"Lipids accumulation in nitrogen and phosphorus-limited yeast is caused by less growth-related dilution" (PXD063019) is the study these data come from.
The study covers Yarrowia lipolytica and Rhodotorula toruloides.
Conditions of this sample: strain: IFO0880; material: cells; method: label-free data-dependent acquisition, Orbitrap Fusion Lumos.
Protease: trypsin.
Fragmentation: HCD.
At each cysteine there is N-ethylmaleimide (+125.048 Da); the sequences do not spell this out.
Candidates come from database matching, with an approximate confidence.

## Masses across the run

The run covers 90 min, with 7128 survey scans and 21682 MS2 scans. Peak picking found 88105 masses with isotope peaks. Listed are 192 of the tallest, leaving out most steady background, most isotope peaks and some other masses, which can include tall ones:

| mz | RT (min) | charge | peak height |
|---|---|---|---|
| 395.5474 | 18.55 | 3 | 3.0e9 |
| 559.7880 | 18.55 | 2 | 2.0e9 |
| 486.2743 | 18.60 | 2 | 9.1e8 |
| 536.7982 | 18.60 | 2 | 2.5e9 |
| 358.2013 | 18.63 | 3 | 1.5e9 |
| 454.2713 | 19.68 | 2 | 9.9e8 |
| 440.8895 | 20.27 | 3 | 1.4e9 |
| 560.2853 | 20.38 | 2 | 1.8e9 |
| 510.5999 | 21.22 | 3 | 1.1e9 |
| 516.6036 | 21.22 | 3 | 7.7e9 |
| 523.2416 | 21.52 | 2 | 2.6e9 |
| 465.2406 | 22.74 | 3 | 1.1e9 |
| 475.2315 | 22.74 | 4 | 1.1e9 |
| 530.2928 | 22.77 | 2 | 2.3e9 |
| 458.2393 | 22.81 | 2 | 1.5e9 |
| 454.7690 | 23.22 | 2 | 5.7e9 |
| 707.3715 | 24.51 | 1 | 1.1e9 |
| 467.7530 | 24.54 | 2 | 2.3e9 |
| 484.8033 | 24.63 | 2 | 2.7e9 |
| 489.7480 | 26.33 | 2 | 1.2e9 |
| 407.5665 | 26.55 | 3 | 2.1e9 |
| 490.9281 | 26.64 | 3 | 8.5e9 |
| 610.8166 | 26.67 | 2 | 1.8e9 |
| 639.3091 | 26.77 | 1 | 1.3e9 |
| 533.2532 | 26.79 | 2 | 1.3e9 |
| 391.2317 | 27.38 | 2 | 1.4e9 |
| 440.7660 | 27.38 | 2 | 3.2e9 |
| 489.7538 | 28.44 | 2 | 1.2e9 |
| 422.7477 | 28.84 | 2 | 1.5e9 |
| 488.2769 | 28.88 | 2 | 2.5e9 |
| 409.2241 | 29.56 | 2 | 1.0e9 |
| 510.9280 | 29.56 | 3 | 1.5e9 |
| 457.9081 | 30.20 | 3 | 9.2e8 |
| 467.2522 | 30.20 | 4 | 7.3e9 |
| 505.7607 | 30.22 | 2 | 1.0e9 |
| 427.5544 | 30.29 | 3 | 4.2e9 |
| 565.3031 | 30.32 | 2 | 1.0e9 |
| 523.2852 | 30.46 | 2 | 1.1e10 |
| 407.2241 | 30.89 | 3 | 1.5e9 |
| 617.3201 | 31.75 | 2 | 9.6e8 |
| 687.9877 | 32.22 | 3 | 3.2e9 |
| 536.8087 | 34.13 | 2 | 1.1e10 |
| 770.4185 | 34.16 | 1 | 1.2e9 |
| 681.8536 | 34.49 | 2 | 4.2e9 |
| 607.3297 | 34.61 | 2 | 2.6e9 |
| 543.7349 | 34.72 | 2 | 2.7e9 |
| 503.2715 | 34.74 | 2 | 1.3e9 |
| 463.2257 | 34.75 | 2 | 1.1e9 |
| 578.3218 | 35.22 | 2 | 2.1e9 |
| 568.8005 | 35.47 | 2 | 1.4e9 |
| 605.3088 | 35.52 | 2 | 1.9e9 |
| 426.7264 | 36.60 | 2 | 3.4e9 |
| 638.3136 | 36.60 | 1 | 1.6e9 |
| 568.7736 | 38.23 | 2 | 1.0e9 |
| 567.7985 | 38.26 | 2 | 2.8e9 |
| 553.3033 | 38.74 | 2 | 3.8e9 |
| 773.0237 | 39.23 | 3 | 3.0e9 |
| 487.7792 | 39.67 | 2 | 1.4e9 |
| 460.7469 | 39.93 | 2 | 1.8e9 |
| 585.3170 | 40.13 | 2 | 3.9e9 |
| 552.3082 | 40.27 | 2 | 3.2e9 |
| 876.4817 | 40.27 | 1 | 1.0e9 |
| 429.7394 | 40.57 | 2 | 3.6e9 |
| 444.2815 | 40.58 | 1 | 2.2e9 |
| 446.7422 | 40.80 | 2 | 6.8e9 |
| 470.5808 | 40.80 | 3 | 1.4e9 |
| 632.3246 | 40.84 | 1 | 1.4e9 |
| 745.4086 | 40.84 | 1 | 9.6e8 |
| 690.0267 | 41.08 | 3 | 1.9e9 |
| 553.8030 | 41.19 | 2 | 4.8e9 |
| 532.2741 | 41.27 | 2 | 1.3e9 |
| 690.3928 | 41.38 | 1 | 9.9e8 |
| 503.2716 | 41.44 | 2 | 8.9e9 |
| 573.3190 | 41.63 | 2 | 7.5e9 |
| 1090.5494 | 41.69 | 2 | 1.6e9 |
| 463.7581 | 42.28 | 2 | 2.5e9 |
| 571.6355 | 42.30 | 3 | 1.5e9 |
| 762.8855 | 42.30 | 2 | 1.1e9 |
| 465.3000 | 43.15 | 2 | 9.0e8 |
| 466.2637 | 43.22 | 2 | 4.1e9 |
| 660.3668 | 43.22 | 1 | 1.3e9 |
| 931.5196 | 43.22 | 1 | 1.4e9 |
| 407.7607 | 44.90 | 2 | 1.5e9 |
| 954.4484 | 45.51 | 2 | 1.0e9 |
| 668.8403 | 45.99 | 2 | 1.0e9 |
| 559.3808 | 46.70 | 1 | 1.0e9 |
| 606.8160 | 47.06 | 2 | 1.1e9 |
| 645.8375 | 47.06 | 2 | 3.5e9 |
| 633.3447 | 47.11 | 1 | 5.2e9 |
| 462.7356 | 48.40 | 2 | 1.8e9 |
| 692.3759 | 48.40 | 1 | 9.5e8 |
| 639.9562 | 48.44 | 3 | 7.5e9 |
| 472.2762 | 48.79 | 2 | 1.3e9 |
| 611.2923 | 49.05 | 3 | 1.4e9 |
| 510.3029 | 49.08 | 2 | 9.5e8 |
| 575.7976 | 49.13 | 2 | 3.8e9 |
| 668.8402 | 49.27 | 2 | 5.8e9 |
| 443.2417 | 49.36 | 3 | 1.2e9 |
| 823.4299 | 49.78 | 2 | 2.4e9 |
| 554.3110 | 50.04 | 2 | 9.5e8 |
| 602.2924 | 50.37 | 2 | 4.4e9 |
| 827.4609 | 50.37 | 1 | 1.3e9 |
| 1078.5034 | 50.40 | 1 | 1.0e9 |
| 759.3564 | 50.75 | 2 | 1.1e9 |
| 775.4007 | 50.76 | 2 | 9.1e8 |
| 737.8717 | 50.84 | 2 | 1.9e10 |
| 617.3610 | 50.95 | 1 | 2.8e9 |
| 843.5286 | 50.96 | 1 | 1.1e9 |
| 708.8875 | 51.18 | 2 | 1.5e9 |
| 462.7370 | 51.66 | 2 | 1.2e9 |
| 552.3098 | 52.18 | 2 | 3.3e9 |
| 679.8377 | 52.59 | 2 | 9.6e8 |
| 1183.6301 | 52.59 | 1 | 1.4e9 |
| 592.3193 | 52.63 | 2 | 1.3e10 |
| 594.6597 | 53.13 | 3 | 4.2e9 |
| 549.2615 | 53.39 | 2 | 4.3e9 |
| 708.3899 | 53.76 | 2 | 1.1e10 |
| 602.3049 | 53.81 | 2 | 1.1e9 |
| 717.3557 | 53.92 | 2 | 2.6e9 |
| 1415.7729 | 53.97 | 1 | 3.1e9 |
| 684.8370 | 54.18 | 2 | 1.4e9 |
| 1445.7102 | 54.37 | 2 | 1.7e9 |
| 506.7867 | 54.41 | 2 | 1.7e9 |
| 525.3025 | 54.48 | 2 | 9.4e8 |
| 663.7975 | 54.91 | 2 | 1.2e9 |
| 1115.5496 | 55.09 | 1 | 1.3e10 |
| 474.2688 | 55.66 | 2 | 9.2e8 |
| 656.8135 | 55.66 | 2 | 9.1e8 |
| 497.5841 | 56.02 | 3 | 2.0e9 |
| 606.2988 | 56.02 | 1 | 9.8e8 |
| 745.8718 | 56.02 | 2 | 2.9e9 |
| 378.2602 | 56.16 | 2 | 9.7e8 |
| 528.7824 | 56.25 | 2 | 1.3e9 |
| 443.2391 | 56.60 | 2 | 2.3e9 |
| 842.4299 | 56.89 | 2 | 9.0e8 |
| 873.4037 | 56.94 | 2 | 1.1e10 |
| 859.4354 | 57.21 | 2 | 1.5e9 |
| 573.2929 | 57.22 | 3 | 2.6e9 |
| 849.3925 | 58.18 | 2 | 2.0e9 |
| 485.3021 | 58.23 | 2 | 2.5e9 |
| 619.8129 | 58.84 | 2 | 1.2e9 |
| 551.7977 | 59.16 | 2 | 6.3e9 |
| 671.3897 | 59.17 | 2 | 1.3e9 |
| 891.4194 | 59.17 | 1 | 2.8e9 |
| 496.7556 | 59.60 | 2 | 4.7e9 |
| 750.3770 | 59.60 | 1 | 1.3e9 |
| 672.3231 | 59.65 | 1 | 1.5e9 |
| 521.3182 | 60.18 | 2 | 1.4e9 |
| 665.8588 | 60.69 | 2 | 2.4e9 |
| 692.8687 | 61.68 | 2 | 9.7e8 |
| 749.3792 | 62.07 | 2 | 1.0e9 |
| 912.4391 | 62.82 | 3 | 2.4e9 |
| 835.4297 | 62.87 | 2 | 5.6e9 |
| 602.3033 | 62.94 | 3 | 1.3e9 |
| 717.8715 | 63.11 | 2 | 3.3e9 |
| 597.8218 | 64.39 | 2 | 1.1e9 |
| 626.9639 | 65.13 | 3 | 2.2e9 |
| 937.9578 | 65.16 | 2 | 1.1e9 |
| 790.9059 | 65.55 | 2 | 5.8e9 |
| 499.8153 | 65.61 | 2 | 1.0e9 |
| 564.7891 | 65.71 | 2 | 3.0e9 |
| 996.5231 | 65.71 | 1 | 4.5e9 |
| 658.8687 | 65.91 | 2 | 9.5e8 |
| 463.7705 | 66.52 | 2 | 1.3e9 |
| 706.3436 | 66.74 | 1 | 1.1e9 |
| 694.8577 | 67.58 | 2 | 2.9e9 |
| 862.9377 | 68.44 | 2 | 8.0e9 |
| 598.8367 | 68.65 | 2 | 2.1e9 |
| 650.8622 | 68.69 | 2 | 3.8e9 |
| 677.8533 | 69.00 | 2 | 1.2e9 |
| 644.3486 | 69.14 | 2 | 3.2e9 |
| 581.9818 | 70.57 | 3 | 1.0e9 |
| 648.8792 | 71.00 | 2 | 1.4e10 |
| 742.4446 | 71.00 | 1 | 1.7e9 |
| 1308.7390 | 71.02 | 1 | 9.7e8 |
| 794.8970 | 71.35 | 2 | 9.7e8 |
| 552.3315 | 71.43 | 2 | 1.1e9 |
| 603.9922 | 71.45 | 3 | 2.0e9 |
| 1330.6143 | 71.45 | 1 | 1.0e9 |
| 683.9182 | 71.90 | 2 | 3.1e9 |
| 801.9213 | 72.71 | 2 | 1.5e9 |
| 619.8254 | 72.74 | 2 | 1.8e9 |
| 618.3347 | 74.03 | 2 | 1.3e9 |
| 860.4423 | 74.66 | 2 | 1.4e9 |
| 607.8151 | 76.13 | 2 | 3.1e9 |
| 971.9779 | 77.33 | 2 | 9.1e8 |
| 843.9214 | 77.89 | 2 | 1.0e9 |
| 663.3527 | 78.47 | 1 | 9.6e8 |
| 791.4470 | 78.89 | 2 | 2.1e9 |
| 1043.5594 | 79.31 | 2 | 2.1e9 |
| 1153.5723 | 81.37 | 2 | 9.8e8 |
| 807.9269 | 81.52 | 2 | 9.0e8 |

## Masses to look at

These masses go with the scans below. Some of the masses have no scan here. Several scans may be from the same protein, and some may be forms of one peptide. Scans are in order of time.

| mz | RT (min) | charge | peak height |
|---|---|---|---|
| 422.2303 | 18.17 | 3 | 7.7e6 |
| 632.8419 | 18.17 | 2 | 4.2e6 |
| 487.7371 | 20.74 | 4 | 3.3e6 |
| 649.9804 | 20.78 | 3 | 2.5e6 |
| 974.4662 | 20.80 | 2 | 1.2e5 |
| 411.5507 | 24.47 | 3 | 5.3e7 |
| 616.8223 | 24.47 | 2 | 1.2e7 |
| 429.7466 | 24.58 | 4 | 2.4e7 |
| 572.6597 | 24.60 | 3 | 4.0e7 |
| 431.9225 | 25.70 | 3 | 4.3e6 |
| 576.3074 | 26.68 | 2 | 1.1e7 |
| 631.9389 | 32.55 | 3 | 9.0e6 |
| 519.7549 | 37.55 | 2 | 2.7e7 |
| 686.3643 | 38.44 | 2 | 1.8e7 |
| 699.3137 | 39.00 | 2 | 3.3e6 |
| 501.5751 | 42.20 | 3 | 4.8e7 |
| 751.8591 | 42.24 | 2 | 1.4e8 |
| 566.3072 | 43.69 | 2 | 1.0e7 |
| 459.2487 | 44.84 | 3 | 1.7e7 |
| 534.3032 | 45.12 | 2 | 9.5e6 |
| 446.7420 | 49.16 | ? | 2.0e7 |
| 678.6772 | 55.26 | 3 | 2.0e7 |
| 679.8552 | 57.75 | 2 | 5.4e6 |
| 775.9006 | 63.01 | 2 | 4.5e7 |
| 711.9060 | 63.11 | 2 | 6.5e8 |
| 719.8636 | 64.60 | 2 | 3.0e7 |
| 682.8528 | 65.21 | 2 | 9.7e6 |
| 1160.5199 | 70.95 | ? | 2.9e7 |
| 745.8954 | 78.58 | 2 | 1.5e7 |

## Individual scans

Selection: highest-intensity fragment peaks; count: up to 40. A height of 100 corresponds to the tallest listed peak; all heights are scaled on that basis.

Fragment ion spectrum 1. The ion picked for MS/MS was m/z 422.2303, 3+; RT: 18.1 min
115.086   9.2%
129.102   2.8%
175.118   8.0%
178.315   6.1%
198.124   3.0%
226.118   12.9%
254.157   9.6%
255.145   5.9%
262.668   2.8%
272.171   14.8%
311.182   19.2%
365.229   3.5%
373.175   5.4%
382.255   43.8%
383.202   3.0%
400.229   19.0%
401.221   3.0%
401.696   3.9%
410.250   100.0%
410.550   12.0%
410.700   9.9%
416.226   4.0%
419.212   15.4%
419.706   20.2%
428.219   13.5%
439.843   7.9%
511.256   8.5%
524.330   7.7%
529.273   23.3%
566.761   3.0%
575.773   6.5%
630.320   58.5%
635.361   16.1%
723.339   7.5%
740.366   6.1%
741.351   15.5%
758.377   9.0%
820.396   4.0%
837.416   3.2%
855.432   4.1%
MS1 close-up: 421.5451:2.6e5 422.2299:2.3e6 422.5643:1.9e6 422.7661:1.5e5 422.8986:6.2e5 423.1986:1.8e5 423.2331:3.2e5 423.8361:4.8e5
Peaks accounted for: [(175.118, "y1"), (198.124, "int(PQ-CO)"), (226.118, "int(PQ)"), (255.145, "y2-NH3"), (272.171, "y2"), (311.182, "b3"), (382.255, "a4"), (383.202, "y3-NH3"), (400.229, "y3"), (410.250, "b4"), (416.226, "prec-H2O^3+"), (419.212, "y7-H2O^2+"), (419.706, "y7-NH3^2+"), (428.219, "y7^2+"), (511.256, "y4-H2O"), (529.273, "y4"), (630.320, "y5"), (635.361, "b6"), (740.366, "y6-H2O"), (741.351, "y6-NH3"), (758.377, "y6"), (837.416, "y7-H2O"), (855.432, "y7")]
Sequence: RPGVPQTEQPR
Certainty: firm
Other candidates: none
Protein: Lon protease homolog, mitochondrial (FGENESH: predicted gene_1.188, A0A0K3C6Q9)

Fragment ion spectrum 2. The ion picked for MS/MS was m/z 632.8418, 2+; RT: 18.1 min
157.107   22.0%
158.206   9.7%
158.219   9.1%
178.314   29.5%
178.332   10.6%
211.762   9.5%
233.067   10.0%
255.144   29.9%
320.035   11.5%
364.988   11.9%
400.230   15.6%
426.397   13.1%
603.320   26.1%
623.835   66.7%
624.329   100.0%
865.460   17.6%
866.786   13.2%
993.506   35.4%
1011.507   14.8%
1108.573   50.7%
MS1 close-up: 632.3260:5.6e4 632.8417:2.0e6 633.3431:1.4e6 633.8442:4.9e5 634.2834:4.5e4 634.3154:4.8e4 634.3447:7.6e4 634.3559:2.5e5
Peaks accounted for: [(157.107, "y1-H2O"), (255.144, "y2-NH3"), (400.230, "y3"), (623.835, "prec-H2O^2+"), (624.329, "prec-NH3^2+"), (865.460, "b8"), (993.506, "b9"), (1011.507, "y9"), (1108.573, "y10")]
Sequence: RPGVPQTEQPR
Certainty: good
Other candidates: none
Protein: Lon protease homolog, mitochondrial (FGENESH: predicted gene_1.188, A0A0K3C6Q9)

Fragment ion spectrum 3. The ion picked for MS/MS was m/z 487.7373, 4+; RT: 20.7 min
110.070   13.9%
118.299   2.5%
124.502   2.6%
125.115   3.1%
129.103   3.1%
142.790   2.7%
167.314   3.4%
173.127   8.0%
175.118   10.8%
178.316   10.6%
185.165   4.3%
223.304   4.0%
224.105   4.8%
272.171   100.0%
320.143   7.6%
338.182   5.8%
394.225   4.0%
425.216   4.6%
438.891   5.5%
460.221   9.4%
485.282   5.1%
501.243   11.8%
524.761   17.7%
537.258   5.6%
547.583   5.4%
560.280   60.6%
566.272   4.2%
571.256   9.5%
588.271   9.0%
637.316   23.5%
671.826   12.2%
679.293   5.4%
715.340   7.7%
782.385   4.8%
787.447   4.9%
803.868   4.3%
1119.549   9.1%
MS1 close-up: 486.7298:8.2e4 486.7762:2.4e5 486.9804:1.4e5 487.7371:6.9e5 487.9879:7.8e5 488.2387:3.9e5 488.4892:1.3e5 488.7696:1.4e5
Peaks accounted for: [(110.070, "imm(H)"), (173.127, "a2"), (175.118, "y1"), (272.171, "y2"), (338.182, "b3"), (425.216, "b4"), (501.243, "y4"), (524.761, "b10^2+"), (560.280, "b11^2+"), (588.271, "y5"), (637.316, "b13^2+"), (671.826, "b14-H2O^2+"), (715.340, "b15-H2O^2+"), (1119.549, "b11")]
Sequence: SLHSLNSTHAAPGSSNDPR
Certainty: firm
Other candidates: none
Protein: GTPase activating protein (AAT19DRAFT_10181, A0A2T0A022)

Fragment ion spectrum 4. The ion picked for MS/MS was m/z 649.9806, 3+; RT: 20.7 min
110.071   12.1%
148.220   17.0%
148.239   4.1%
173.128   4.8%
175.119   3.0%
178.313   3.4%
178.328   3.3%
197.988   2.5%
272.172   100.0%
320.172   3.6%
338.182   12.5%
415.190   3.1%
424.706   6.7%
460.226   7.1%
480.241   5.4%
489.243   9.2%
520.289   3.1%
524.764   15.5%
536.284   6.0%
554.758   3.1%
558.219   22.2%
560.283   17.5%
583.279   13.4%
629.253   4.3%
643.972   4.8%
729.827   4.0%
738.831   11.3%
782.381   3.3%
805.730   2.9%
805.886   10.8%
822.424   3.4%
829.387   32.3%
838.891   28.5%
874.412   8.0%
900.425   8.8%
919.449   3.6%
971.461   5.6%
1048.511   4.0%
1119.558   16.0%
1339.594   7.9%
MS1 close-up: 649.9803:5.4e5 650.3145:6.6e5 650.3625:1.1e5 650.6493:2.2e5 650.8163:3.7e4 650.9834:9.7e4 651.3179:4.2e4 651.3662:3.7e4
Same neutral mass as scan 3, at another charge and at about the same time. The peaks in common include scan 3's b3, b10^2+, b11, b11^2+, y1 and y2.
Peaks accounted for: [(110.071, "imm(H)"), (173.128, "a2"), (175.119, "y1"), (272.172, "y2"), (320.172, "b3-H2O"), (338.182, "b3"), (415.190, "y8^2+"), (480.241, "b9-H2O^2+"), (489.243, "b9^2+"), (520.289, "b5-H2O"), (524.764, "b10^2+"), (554.758, "y11^2+"), (558.219, "int(PGSSND)"), (560.283, "b11^2+"), (583.279, "y17^3+"), (643.972, "prec-H2O^3+"), (805.886, "y16^2+"), (822.424, "b8-H2O"), (829.387, "y8"), (838.891, "b17^2+"), (874.412, "y17^2+"), (900.425, "y9"), (971.461, "y10"), (1048.511, "b10"), (1119.558, "b11")]
Sequence: SLHSLNSTHAAPGSSNDPR
Certainty: good
Other candidates: none
Protein: GTPase activating protein (AAT19DRAFT_10181, A0A2T0A022)

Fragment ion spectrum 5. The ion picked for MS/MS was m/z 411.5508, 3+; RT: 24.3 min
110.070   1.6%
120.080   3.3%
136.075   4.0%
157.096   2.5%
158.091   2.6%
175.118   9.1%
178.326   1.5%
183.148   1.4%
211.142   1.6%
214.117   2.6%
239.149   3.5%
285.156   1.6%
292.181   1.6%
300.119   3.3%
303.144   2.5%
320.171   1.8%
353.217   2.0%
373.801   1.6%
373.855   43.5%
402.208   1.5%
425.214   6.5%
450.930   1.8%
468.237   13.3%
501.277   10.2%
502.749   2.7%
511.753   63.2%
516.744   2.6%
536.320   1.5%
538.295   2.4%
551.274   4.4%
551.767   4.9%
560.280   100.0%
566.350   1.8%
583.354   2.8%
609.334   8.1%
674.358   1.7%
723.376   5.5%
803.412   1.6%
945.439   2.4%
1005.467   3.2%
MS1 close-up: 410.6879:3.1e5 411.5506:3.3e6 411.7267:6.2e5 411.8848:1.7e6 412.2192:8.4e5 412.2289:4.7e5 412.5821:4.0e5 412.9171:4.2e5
Peaks accounted for: [(136.075, "imm(Y)"), (158.091, "y1-NH3"), (175.118, "y1"), (183.148, "a2"), (211.142, "b2"), (300.119, "int(PSD)"), (320.171, "int(YR)"), (373.855, "y10^3+"), (402.208, "y7-NH3^2+"), (468.237, "y8^2+"), (501.277, "y5"), (502.749, "y9-H2O^2+"), (511.753, "y9^2+"), (551.274, "y10-H2O^2+"), (551.767, "y10-NH3^2+"), (560.280, "y10^2+"), (803.412, "y7-NH3"), (1005.467, "y9-NH3")]
Sequence: IPSDYRPSAAR
Certainty: firm
Other candidates: none
Protein: trimethyllysine dioxygenase (AAT19DRAFT_9180, A0A2T0AJF0)

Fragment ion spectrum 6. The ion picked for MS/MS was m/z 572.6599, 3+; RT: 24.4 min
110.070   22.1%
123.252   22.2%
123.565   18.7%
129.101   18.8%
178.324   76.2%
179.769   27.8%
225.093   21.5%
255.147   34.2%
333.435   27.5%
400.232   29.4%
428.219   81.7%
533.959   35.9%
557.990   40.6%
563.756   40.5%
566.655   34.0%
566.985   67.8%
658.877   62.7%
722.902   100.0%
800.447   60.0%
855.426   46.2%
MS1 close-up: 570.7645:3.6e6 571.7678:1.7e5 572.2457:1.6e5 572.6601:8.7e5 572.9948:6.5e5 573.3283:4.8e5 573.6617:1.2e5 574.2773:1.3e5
Compared with scan 1, this peptide measures about 451.29 Da heavier. Recurring here: scan 1's y3, y7 and y7^2+.
Peaks accounted for: [(255.147, "y2-NH3"), (400.232, "y3"), (428.219, "y7^2+"), (566.655, "prec-H2O^3+"), (566.985, "prec-NH3^3+"), (658.877, "b12^2+"), (722.902, "b13^2+"), (800.447, "y14-NH3^2+"), (855.426, "y7")]
Sequence: VPVRRPGVPQTEQPR
Certainty: tentative
Other candidates: none
Protein: Lon protease homolog, mitochondrial (FGENESH: predicted gene_1.188, A0A0K3C6Q9), if the peptide is right

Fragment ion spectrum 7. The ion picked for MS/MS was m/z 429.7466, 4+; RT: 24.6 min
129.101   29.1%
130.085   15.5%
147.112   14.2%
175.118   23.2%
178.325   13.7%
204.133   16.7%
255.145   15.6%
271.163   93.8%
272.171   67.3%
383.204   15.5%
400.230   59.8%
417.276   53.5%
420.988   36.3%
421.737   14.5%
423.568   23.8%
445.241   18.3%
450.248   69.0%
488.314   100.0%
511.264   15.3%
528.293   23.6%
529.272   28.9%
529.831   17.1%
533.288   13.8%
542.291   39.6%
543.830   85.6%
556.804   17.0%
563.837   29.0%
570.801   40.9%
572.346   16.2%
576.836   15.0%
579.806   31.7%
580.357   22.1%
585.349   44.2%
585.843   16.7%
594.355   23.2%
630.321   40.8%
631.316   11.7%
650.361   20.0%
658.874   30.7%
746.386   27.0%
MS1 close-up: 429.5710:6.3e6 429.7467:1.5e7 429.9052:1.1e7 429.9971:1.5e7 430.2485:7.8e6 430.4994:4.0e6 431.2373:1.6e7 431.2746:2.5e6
Relative to scan 1, this peptide measures about 451.29 Da heavier. The peaks in common include scan 1's y1, y2, y3, y4 and y5.
Peaks accounted for: [(175.118, "y1"), (255.145, "y2-NH3"), (272.171, "y2"), (383.204, "y3-NH3"), (400.230, "y3"), (511.264, "y4-H2O"), (529.272, "y4"), (543.830, "b10^2+"), (585.349, "b11-H2O^2+"), (585.843, "b11-NH3^2+"), (594.355, "b11^2+"), (630.321, "y5"), (650.361, "b12-NH3^2+"), (658.874, "b12^2+")]
Sequence: VPVRRPGVPQTEQPR
Certainty: good
Other candidates: none
Protein: Lon protease homolog, mitochondrial (FGENESH: predicted gene_1.188, A0A0K3C6Q9)

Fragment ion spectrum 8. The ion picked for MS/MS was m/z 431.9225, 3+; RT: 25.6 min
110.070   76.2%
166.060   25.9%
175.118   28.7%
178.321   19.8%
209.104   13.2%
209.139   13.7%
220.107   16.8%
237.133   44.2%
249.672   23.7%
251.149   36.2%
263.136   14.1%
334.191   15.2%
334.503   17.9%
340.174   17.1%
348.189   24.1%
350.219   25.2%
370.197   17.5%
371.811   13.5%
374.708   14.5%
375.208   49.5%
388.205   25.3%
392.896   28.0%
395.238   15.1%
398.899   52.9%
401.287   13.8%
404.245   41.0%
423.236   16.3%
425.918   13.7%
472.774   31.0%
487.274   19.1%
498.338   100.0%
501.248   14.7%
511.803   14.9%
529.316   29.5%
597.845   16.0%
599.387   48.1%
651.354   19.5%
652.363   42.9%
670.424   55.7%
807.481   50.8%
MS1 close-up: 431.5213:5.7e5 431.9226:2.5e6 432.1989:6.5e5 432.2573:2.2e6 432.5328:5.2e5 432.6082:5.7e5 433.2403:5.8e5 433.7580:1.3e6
Peaks accounted for: [(110.070, "imm(H)"), (175.118, "y1"), (209.104, "int(HA)"), (209.139, "a2"), (237.133, "b2"), (249.672, "y4^2+"), (251.149, "int(HL)"), (348.189, "b6^2+"), (350.219, "b3"), (388.205, "int(HLH)"), (395.238, "y7-H2O^2+"), (398.899, "y10^3+"), (401.287, "y3"), (404.245, "y7^2+"), (425.918, "prec-H2O^3+"), (472.774, "y8^2+"), (487.274, "b4"), (498.338, "y4"), (529.316, "y9^2+"), (597.845, "y10^2+"), (599.387, "y5"), (670.424, "y6"), (807.481, "y7")]
Sequence: VHLHHATPLIR
Certainty: firm
Other candidates: none
Protein: Uncharacterized protein (FGENESH: predicted gene_1.396, A0A0K3C7S4)

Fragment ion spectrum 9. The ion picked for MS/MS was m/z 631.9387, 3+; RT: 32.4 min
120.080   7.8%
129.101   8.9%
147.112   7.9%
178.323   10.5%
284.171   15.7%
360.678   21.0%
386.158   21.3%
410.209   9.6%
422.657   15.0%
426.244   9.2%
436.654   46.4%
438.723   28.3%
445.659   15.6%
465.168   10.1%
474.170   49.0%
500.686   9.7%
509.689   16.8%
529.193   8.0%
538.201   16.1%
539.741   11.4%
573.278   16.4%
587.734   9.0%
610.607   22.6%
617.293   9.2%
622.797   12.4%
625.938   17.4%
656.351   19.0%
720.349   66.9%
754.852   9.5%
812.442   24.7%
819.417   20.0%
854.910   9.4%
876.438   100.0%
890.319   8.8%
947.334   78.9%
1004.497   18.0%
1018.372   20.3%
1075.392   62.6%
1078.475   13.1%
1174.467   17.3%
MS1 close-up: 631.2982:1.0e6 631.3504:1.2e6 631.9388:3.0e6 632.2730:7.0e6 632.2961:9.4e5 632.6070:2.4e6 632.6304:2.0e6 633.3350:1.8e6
Peaks accounted for: nothing assigned
Sequence: no reliable match

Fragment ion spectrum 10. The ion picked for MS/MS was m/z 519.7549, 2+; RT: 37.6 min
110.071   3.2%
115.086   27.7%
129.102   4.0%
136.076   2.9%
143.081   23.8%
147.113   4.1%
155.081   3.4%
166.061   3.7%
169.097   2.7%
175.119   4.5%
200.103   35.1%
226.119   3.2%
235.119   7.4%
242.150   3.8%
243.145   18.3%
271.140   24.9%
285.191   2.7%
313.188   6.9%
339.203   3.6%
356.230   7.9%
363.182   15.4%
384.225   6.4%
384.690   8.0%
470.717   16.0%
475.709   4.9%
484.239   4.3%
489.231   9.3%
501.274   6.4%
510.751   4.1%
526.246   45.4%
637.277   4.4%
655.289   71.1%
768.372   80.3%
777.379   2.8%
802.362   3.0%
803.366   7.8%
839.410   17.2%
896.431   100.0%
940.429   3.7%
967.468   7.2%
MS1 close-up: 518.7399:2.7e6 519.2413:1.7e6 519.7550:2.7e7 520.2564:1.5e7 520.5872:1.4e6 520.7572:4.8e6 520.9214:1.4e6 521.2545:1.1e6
Peaks accounted for: [(115.086, "a2"), (136.076, "imm(Y)"), (143.081, "b2"), (175.119, "y1"), (200.103, "b3"), (242.150, "int(GAL)"), (243.145, "a4"), (271.140, "b4"), (313.188, "int(AGAL)"), (356.230, "a5"), (363.182, "y3"), (384.225, "b5"), (384.690, "y6^2+"), (484.239, "y9^2+"), (510.751, "prec-H2O^2+"), (526.246, "y4"), (637.277, "y5-H2O"), (655.289, "y5"), (768.372, "y6"), (839.410, "y7"), (896.431, "y8"), (967.468, "y9")]
Sequence: AAGALEYGMR
Certainty: firm
Other candidates: none
Protein: Proteophosphoglycan ppg4 (FGENESH: predicted gene_9.208, A0A0K3CP82)

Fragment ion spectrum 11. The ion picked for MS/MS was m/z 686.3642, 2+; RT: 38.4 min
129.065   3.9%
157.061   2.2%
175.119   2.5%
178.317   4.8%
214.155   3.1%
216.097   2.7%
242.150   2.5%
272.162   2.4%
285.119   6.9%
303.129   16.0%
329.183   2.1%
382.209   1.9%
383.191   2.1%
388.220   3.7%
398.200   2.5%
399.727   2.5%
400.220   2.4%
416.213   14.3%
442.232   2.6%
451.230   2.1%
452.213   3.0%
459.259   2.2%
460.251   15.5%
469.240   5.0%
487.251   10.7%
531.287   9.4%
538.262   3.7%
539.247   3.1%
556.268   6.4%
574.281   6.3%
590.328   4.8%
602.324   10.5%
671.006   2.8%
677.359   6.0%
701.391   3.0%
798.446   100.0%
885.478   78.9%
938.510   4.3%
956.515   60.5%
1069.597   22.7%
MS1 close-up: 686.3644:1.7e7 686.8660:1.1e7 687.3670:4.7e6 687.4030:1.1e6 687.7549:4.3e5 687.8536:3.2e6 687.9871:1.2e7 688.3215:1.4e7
Peaks accounted for: [(157.061, "b2-H2O"), (175.119, "y1"), (214.155, "int(QL-CO)"), (216.097, "int(SQ)"), (242.150, "int(QL)"), (272.162, "int(LAS)"), (285.119, "b3-H2O"), (303.129, "b3"), (329.183, "int(SQL)"), (388.220, "a4"), (398.200, "b4-H2O"), (399.727, "y8^2+"), (400.220, "int(SQLA)"), (416.213, "b4"), (460.251, "y4"), (469.240, "b5-H2O"), (487.251, "b5"), (531.287, "y5"), (556.268, "b6-H2O"), (574.281, "b6"), (590.328, "y12-H2O^2+"), (602.324, "y6"), (677.359, "prec-H2O^2+"), (701.391, "y7"), (798.446, "y8"), (885.478, "y9"), (938.510, "y10-H2O"), (956.515, "y10"), (1069.597, "y11")]
Sequence: SSQLASPVAAPTSR
Certainty: firm
Other candidates: none
Protein: GTPase activating protein (AAT19DRAFT_10181, A0A2T0A022)

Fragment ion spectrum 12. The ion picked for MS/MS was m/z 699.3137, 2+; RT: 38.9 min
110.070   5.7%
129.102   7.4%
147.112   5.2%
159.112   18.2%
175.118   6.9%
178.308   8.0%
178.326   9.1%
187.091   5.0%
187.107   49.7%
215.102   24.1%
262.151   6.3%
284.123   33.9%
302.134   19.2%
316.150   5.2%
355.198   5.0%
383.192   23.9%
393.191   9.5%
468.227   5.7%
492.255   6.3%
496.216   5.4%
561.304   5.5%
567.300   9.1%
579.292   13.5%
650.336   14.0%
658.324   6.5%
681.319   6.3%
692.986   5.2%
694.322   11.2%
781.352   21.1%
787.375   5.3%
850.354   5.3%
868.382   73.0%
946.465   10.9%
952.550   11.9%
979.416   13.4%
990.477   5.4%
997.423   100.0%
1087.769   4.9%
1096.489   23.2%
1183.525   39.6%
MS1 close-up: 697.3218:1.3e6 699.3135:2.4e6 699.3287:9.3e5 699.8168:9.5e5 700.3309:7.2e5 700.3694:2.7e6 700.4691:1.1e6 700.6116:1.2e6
Peaks accounted for: [(175.118, "y1"), (187.107, "a2"), (215.102, "b2"), (262.151, "y2"), (284.123, "b3-H2O"), (302.134, "b3"), (316.150, "int(SVE)"), (383.192, "b4-H2O"), (393.191, "y3"), (492.255, "y4"), (579.292, "y5"), (694.322, "y6"), (781.352, "y7"), (868.382, "y8"), (979.416, "y9-H2O"), (997.423, "y9"), (1096.489, "y10"), (1183.525, "y11")]
Sequence: DVSVESSDSVMSR
Certainty: firm
Other candidates: none
Protein: GTPase activating protein (AAT19DRAFT_10181, A0A2T0A022)

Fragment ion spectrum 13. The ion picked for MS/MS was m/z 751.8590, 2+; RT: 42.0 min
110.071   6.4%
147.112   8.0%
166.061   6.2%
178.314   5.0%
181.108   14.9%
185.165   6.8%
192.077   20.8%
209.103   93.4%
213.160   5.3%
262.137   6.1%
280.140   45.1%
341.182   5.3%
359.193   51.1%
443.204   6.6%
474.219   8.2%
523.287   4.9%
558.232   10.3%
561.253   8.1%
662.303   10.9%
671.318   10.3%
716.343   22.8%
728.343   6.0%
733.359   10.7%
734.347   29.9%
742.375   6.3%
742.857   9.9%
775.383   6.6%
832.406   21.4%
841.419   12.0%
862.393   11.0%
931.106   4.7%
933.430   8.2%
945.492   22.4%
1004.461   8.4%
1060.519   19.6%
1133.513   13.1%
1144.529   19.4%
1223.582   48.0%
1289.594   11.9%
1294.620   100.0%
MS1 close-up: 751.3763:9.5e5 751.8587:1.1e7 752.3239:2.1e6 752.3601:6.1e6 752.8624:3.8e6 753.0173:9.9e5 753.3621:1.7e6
Peaks accounted for: [(110.071, "imm(H)"), (147.112, "y1"), (181.108, "a2"), (209.103, "b2"), (262.137, "y2"), (280.140, "b3"), (341.182, "y3-H2O"), (359.193, "y3"), (443.204, "b4"), (474.219, "y4"), (558.232, "b5"), (561.253, "y5"), (662.303, "y6"), (671.318, "b6"), (716.343, "y13^2+"), (728.343, "b7"), (742.857, "prec-H2O^2+"), (775.383, "y7"), (832.406, "y8"), (841.419, "b8"), (945.492, "y9"), (1060.519, "y10"), (1144.529, "b11"), (1223.582, "y11"), (1294.620, "y12")]
Sequence: AHAYDLGLTSDPDK
Certainty: firm
Other candidates: none
Protein: Lon protease homolog, mitochondrial (FGENESH: predicted gene_1.188, A0A0K3C6Q9)

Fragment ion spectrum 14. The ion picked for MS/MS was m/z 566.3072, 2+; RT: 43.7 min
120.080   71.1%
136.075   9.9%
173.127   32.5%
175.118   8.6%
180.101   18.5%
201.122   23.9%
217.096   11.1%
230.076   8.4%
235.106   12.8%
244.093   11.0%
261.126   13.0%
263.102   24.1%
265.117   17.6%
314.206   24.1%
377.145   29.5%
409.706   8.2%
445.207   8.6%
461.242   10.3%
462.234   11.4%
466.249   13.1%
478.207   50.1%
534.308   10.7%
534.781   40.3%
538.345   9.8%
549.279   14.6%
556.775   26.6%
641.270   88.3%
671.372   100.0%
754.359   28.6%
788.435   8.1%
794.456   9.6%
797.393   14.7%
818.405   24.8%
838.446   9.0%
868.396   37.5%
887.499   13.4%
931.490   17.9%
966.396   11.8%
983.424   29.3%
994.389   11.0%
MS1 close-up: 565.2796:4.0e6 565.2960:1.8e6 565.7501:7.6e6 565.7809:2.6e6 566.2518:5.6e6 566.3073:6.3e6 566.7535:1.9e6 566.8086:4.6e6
Peaks accounted for: [(173.127, "a2"), (201.122, "b2"), (314.206, "b3"), (409.706, "y7^2+"), (461.242, "b4"), (466.249, "y8^2+"), (534.308, "prec-CH4SO^2+"), (671.372, "y6"), (818.405, "y7"), (931.490, "y8")]
Sequence: SLLM[+15.9949]PEAVQK
Certainty: good
Other candidates: none
Protein: Lon protease homolog, mitochondrial (FGENESH: predicted gene_1.188, A0A0K3C6Q9)

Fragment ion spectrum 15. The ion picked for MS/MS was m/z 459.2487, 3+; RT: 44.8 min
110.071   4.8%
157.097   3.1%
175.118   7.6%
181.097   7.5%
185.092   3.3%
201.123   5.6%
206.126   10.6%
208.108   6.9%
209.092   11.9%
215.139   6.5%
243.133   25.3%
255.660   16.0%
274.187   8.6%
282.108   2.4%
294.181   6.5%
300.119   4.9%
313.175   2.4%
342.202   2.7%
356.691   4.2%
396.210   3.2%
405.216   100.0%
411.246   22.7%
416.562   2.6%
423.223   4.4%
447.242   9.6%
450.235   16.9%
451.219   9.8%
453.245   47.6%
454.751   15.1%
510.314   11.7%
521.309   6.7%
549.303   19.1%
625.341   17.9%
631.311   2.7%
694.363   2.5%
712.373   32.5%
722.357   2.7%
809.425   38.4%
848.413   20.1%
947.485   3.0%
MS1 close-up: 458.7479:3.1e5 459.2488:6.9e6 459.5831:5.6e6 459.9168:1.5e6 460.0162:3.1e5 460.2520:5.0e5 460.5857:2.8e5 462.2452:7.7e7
Peaks accounted for: [(110.071, "imm(H)"), (157.097, "int(PS-CO)"), (175.118, "y1"), (185.092, "int(PS)"), (206.126, "y3^2+"), (208.108, "b2-H2O"), (209.092, "b2-NH3"), (215.139, "int(LE-CO)"), (243.133, "int(LE)"), (255.660, "y4^2+"), (274.187, "y2"), (282.108, "int(PSD-H2O)"), (300.119, "int(PSD)"), (313.175, "y5^2+"), (342.202, "int(LEV)"), (356.691, "y6^2+"), (396.210, "y7-H2O^2+"), (405.216, "y7^2+"), (411.246, "y3"), (416.562, "y11^3+"), (450.235, "b4-H2O"), (451.219, "b4-NH3"), (453.245, "prec-H2O^3+"), (454.751, "y8^2+"), (510.314, "y4"), (549.303, "b5-H2O"), (625.341, "y5"), (694.363, "y6-H2O"), (712.373, "y6"), (809.425, "y7"), (848.413, "b8-H2O"), (947.485, "b9-H2O")]
Sequence: QPLEVPSDVHVR
Certainty: firm
Other candidates: none
Protein: Lon protease homolog, mitochondrial (FGENESH: predicted gene_1.188, A0A0K3C6Q9)

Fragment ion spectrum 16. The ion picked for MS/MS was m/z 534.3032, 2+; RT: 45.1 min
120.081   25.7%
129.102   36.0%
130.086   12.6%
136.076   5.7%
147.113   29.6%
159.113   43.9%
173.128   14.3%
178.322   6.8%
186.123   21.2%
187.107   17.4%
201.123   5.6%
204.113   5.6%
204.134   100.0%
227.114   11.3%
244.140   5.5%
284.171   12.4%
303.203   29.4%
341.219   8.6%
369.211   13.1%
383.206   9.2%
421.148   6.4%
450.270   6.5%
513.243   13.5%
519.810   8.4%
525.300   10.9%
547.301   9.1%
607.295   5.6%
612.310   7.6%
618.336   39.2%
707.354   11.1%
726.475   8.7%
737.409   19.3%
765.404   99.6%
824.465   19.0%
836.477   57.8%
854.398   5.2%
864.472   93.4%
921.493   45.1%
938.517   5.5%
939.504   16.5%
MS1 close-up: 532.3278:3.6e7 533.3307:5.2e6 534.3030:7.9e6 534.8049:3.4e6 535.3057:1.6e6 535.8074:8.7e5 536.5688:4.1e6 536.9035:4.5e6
Peaks accounted for: [(120.081, "imm(F)"), (129.102, "y1-H2O"), (130.086, "y1-NH3"), (147.113, "y1"), (186.123, "y2-H2O"), (187.107, "y2-NH3"), (204.134, "y2"), (227.114, "b2-NH3"), (244.140, "b2"), (303.203, "y3"), (383.206, "b7^2+"), (450.270, "y4"), (525.300, "prec-H2O^2+"), (547.301, "b5"), (618.336, "b6"), (737.409, "a7"), (765.404, "b7"), (824.465, "y8"), (836.477, "a8"), (864.472, "b8"), (921.493, "b9")]
Sequence: SRFGVAFVGK
Certainty: firm
Other candidates: none
Protein: trimethyllysine dioxygenase (AAT19DRAFT_9180, A0A2T0AJF0)

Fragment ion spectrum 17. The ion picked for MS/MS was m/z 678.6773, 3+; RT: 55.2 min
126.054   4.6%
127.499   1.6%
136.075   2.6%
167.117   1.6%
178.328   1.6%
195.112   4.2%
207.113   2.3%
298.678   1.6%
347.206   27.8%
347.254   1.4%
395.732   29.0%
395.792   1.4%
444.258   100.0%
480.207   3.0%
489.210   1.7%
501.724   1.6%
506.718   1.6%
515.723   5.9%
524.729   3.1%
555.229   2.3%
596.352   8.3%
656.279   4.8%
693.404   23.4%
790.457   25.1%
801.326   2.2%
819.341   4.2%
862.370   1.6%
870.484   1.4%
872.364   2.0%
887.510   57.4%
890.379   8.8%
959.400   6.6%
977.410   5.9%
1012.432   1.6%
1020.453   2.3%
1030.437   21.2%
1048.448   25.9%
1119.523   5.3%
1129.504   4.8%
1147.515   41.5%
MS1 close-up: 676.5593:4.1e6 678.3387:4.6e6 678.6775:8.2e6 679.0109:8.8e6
Peaks accounted for: [(136.075, "imm(Y)"), (167.117, "int(PP-CO)"), (195.112, "int(PP)"), (298.678, "y5^2+"), (347.206, "y6^2+"), (395.732, "y7^2+"), (444.258, "y8^2+"), (480.207, "b9-H2O^2+"), (489.210, "b9^2+"), (515.723, "b10-H2O^2+"), (524.729, "b10^2+"), (555.229, "b5"), (596.352, "y5"), (656.279, "b6"), (693.404, "y6"), (790.457, "y7"), (801.326, "b7-H2O"), (819.341, "b7"), (870.484, "y8-NH3"), (872.364, "b8-H2O"), (887.510, "y8"), (890.379, "b8"), (959.400, "b9-H2O"), (977.410, "b9"), (1020.453, "a10"), (1030.437, "b10-H2O"), (1048.448, "b10"), (1119.523, "a11"), (1129.504, "b11-H2O"), (1147.515, "b11")]
Sequence: SGWSHTYASAVPPPPLPNR
Certainty: firm
Other candidates: none
Protein: Mesa protein (FGENESH: predicted gene_2.238, A0A0K3C8L6)

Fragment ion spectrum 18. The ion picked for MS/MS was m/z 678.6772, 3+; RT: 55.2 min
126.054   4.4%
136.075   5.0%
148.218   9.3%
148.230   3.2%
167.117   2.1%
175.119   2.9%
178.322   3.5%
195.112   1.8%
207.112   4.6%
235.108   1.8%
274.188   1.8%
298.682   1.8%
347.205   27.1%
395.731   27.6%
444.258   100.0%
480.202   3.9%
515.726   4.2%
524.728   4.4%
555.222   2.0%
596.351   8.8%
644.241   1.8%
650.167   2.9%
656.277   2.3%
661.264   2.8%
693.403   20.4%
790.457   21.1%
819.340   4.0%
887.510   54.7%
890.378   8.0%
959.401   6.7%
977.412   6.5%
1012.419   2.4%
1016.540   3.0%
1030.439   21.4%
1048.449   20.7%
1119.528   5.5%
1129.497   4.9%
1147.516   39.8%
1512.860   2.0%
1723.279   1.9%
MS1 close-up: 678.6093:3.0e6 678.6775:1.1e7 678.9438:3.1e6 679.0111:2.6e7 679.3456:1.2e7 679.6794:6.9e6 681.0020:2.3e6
The same precursor as scan 17 and at about the same time. Shared peaks include scan 17's y5, y5^2+, y6, y6^2+, y7, y7^2+, y8 and y8^2+.
Peaks accounted for: [(136.075, "imm(Y)"), (167.117, "int(PP-CO)"), (175.119, "y1"), (195.112, "int(PP)"), (207.112, "int(YA-CO)"), (235.108, "int(YA)"), (298.682, "y5^2+"), (347.205, "y6^2+"), (395.731, "y7^2+"), (444.258, "y8^2+"), (480.202, "b9-H2O^2+"), (515.726, "b10-H2O^2+"), (524.728, "b10^2+"), (596.351, "y5"), (656.277, "b6"), (693.403, "y6"), (790.457, "y7"), (819.340, "b7"), (887.510, "y8"), (890.378, "b8"), (959.401, "b9-H2O"), (977.412, "b9"), (1030.439, "b10-H2O"), (1048.449, "b10"), (1119.528, "a11"), (1129.497, "b11-H2O"), (1147.516, "b11")]
Sequence: SGWSHTYASAVPPPPLPNR
Certainty: firm
Other candidates: none
Protein: Mesa protein (FGENESH: predicted gene_2.238, A0A0K3C8L6)

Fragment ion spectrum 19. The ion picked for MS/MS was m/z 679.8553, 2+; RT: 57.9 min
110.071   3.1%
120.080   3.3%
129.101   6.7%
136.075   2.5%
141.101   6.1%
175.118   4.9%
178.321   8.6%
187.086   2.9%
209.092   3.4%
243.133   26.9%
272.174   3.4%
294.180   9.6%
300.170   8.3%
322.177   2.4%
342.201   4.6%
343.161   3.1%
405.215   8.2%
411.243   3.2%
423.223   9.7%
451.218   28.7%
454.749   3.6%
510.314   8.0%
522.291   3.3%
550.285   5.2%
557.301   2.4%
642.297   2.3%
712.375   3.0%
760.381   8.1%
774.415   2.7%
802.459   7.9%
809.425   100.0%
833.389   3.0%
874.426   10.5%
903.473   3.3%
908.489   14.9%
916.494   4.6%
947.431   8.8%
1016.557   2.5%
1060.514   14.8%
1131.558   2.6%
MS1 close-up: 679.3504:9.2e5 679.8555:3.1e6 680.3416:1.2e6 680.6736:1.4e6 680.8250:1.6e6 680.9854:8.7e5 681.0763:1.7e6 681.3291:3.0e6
Against scan 15, the neutral mass is about 17.03 Da lighter. Recurring here: scan 15's y1, y3, y4, y6, y7, y7^2+ and y8^2+.
Peaks accounted for: [(110.071, "imm(H)"), (175.118, "y1"), (209.092, "b2"), (243.133, "int(LE)"), (294.180, "a3"), (322.177, "b3"), (342.201, "int(LEV)"), (405.215, "y7^2+"), (411.243, "y3"), (423.223, "a4"), (451.218, "b4"), (454.749, "y8^2+"), (510.314, "y4"), (522.291, "a5"), (550.285, "b5"), (712.375, "y6"), (809.425, "y7"), (908.489, "y8")]
Sequence: [-17.0265]-QPLEVPSDVHVR
Certainty: firm
Other candidates: none
Protein: Lon protease homolog, mitochondrial (FGENESH: predicted gene_1.188, A0A0K3C6Q9)

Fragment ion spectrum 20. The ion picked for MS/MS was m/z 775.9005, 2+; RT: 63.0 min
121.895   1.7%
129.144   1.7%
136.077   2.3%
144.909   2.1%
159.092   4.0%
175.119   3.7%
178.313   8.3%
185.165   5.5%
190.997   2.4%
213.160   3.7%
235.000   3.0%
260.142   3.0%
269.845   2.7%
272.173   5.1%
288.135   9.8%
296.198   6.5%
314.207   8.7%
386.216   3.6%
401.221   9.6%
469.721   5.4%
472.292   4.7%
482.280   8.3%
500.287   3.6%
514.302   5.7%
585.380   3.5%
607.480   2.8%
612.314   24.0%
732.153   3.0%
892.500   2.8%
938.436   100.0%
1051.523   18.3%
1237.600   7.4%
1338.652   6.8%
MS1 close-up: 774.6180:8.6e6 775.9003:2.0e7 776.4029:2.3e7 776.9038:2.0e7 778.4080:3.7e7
Peaks accounted for: [(159.092, "imm(W)"), (175.119, "y1"), (185.165, "a2"), (213.160, "b2"), (260.142, "int(TW-CO)"), (272.173, "y2"), (288.135, "int(TW)"), (296.198, "b3-H2O"), (314.207, "b3"), (386.216, "y3"), (401.221, "int(TWL)"), (469.721, "y8^2+"), (472.292, "a4"), (482.280, "b4-H2O"), (500.287, "b4"), (612.314, "y5"), (938.436, "y8"), (1051.523, "y9"), (1237.600, "y10"), (1338.652, "y11")]
Sequence: LVTWLPNDPENPR
Certainty: firm
Other candidates: none
Protein: MFS polyamine transporter (Rt10032_c11g4461, A0A511KLS5)

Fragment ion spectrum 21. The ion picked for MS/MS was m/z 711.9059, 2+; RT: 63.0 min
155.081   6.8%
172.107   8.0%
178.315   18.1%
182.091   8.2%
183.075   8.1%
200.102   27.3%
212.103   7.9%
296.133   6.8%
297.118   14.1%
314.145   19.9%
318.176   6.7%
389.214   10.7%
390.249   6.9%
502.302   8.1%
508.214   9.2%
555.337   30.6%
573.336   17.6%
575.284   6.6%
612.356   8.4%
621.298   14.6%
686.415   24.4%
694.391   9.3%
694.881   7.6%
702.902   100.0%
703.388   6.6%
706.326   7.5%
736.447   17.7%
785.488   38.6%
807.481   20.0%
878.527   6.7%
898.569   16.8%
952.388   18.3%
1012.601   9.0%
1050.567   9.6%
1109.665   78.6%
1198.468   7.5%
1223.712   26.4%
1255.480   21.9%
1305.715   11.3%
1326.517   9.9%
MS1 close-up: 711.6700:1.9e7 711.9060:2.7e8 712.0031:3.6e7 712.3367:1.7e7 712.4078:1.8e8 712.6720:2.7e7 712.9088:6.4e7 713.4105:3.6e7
Peaks accounted for: [(172.107, "a2"), (182.091, "b2-H2O"), (183.075, "b2-NH3"), (200.102, "b2"), (212.103, "int(NP)"), (296.133, "b3-H2O"), (297.118, "b3-NH3"), (314.145, "b3"), (318.176, "y3"), (389.214, "y4"), (502.302, "y5"), (508.214, "b5-NH3"), (555.337, "y11^2+"), (573.336, "y6"), (612.356, "y12^2+"), (621.298, "b6-NH3"), (686.415, "y7"), (702.902, "prec-H2O^2+"), (703.388, "prec-NH3^2+"), (785.488, "y8"), (898.569, "y9"), (1012.601, "y10"), (1109.665, "y11"), (1223.712, "y12")]
Sequence: QANPNIVIALAGNK
Certainty: firm
Other candidates: none
Protein: Protein-S-isoprenylcysteine O-methyltransferase (FGENESH: predicted gene_2.309, A0A0K3C6K4)

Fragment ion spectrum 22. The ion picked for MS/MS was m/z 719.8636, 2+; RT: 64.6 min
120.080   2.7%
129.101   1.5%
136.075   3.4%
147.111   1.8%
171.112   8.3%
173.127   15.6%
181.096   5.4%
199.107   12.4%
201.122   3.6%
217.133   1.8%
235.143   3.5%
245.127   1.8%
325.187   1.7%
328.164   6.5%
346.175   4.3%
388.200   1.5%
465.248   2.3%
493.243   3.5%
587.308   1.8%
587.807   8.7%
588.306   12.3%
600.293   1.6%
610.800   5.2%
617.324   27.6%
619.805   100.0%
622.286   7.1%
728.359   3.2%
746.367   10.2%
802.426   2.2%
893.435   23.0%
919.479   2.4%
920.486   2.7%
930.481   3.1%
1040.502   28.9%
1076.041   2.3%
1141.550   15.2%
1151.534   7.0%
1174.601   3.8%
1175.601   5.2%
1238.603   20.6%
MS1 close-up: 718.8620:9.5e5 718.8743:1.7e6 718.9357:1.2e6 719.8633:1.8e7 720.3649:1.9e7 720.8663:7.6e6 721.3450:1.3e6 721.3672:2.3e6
Peaks accounted for: [(120.080, "imm(F)"), (129.101, "y1-H2O"), (147.111, "y1"), (171.112, "int(PT-CO)"), (173.127, "a2"), (181.096, "int(PT-H2O)"), (199.107, "int(PT)"), (201.122, "b2"), (328.164, "int(PTF-H2O)"), (346.175, "int(PTF)"), (493.243, "int(PTFF)"), (600.293, "y6-NH3"), (610.800, "y11-H2O^2+"), (617.324, "y6"), (619.805, "y11^2+"), (622.286, "int(PTFFE)"), (728.359, "y7-H2O"), (746.367, "y7"), (893.435, "y8"), (1040.502, "y9"), (1141.550, "y10"), (1238.603, "y11")]
Sequence: SIPTFFEPTSNAK
Certainty: firm
Other candidates: none
Protein: BY PROTMAP: gi|342321307|gb|EGU13241.1| Indigoidine synthase A-like protein [Rhodotorula glutinis ATCC 204091] (FGENESH: predicted gene_9.334, A0A0K3CKA7)

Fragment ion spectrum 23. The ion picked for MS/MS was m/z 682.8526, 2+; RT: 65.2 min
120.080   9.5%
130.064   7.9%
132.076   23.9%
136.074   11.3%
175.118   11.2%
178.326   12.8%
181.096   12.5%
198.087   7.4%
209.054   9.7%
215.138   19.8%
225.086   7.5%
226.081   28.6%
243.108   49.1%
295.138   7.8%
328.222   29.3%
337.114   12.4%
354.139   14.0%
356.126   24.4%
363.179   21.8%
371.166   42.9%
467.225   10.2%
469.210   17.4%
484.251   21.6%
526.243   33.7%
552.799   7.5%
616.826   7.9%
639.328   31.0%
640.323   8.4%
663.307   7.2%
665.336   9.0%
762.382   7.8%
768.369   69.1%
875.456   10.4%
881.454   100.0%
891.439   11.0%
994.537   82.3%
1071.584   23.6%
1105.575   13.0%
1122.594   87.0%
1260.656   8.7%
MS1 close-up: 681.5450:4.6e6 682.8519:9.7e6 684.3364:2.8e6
Peaks accounted for: [(136.074, "imm(Y)"), (175.118, "y1"), (226.081, "b2-NH3"), (243.108, "b2"), (354.139, "b3-NH3"), (363.179, "y3"), (371.166, "b3"), (467.225, "b4-NH3"), (484.251, "b4"), (526.243, "y4"), (552.799, "y9-H2O^2+"), (616.826, "y10-H2O^2+"), (639.328, "y5"), (768.369, "y6"), (881.454, "y7"), (994.537, "y8"), (1105.575, "y9-NH3"), (1122.594, "y9")]
Sequence: NQQLLEIYGMR
Certainty: firm
Other candidates: none
Protein: Protein-S-isoprenylcysteine O-methyltransferase (FGENESH: predicted gene_2.309, A0A0K3C6K4)

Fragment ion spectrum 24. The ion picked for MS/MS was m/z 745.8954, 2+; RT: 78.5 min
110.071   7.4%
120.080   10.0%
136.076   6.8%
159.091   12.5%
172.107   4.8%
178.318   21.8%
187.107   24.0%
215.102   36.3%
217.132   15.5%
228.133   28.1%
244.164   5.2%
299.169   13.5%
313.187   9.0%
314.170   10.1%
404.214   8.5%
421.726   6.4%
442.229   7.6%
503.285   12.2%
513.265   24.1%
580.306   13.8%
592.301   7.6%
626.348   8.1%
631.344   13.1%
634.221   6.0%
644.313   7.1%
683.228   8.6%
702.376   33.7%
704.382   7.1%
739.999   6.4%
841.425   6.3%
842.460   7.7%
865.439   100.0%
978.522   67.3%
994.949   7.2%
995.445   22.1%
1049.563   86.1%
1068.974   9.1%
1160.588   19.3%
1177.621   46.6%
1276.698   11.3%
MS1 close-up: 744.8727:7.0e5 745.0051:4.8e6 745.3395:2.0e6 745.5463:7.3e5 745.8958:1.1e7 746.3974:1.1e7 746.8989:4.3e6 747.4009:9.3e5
Peaks accounted for: [(136.076, "imm(Y)"), (187.107, "a2"), (215.102, "b2"), (228.133, "int(VQ)"), (299.169, "int(VQA)"), (313.187, "int(QAI)"), (314.170, "b3"), (404.214, "y4"), (442.229, "b4"), (503.285, "y5"), (513.265, "b5"), (580.306, "y11-H2O^2+"), (626.348, "b6"), (631.344, "y6"), (702.376, "y7"), (865.439, "y8"), (978.522, "y9"), (1049.563, "y10"), (1160.588, "y11-NH3"), (1177.621, "y11"), (1276.698, "y12")]
Sequence: DVVQAIYAQVEGAK
Certainty: firm
Other candidates: none
Protein: Aspartic peptidase domain-containing protein (FGENESH: predicted gene_5.79, A0A0K3CCM9)

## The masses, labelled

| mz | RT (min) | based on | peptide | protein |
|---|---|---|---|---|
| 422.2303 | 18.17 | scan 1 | RPGVPQTEQPR | Lon protease homolog, mitochondrial (A0A0K3C6Q9) |
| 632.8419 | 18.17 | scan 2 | RPGVPQTEQPR | Lon protease homolog, mitochondrial (A0A0K3C6Q9) |
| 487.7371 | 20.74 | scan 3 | SLHSLNSTHAAPGSSNDPR | GTPase activating protein (A0A2T0A022) |
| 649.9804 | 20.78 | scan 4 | SLHSLNSTHAAPGSSNDPR | GTPase activating protein (A0A2T0A022) |
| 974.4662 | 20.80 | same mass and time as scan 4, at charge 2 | SLHSLNSTHAAPGSSNDPR | GTPase activating protein (A0A2T0A022) |
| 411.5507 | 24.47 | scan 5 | IPSDYRPSAAR | trimethyllysine dioxygenase (A0A2T0AJF0) |
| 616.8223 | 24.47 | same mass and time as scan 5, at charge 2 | IPSDYRPSAAR | trimethyllysine dioxygenase (A0A2T0AJF0) |
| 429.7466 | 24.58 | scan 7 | VPVRRPGVPQTEQPR | Lon protease homolog, mitochondrial (A0A0K3C6Q9) |
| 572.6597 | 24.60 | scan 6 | VPVRRPGVPQTEQPR (uncertain) | Lon protease homolog, mitochondrial (A0A0K3C6Q9), if the peptide is right |
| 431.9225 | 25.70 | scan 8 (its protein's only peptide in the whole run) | VHLHHATPLIR | Uncharacterized protein (A0A0K3C7S4) (rests on one peptide) |
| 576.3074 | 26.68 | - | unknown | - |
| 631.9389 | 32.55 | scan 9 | unknown | - |
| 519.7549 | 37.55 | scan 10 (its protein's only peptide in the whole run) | AAGALEYGMR | Proteophosphoglycan ppg4 (A0A0K3CP82) (rests on one peptide) |
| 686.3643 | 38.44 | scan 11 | SSQLASPVAAPTSR | GTPase activating protein (A0A2T0A022) |
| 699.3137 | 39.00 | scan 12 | DVSVESSDSVMSR | GTPase activating protein (A0A2T0A022) |
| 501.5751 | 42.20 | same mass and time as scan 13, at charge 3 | AHAYDLGLTSDPDK | Lon protease homolog, mitochondrial (A0A0K3C6Q9) |
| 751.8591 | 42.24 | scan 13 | AHAYDLGLTSDPDK | Lon protease homolog, mitochondrial (A0A0K3C6Q9) |
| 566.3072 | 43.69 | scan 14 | SLLM[+15.9949]PEAVQK | Lon protease homolog, mitochondrial (A0A0K3C6Q9) |
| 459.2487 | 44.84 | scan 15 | QPLEVPSDVHVR | Lon protease homolog, mitochondrial (A0A0K3C6Q9) |
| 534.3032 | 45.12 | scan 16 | SRFGVAFVGK | trimethyllysine dioxygenase (A0A2T0AJF0) |
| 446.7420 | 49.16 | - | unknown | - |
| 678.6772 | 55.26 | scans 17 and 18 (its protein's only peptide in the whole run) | SGWSHTYASAVPPPPLPNR | Mesa protein (A0A0K3C8L6) (rests on one peptide) |
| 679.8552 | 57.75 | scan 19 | [-17.0265]-QPLEVPSDVHVR | Lon protease homolog, mitochondrial (A0A0K3C6Q9) |
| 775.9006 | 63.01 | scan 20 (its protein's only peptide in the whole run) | LVTWLPNDPENPR | MFS polyamine transporter (A0A511KLS5) (rests on one peptide) |
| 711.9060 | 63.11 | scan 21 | QANPNIVIALAGNK | Protein-S-isoprenylcysteine O-methyltransferase (A0A0K3C6K4) |
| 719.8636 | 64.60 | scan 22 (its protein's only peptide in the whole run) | SIPTFFEPTSNAK | BY PROTMAP: gi|342321307|gb|EGU13241.1| Indigoidine synthase A-like protein [Rhodotorula glutinis ATCC 204091] (A0A0K3CKA7) (rests on one peptide) |
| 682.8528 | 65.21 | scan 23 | NQQLLEIYGMR | Protein-S-isoprenylcysteine O-methyltransferase (A0A0K3C6K4) |
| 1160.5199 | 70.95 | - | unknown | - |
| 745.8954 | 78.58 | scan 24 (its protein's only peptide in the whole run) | DVVQAIYAQVEGAK | Aspartic peptidase domain-containing protein (A0A0K3CCM9) (rests on one peptide) |

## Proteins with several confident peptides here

- Scans 1, 2, 7, 13, 14, 15 and 19: 5 peptides of Lon protease homolog, mitochondrial (FGENESH: predicted gene_1.188, A0A0K3C6Q9). These scans cover residues 118-132, 594-603, 981-992 and 1071-1084 of its 1226 residues. Scan 6 may belong here too.
- Scans 3, 4, 11 and 12: 3 peptides of GTPase activating protein (AAT19DRAFT_10181, A0A2T0A022). These scans cover residues 59-77, 1359-1371 and 1503-1516 of its 1694 residues.
- Scans 5 and 16: 2 peptides of trimethyllysine dioxygenase (AAT19DRAFT_9180, A0A2T0AJF0). These scans cover residues 109-119 and 462-471 of its 480 residues.
- Scans 21 and 23: 2 peptides of Protein-S-isoprenylcysteine O-methyltransferase (FGENESH: predicted gene_2.309, A0A0K3C6K4). These scans cover residues 118-131 and 481-491 of its 1433 residues.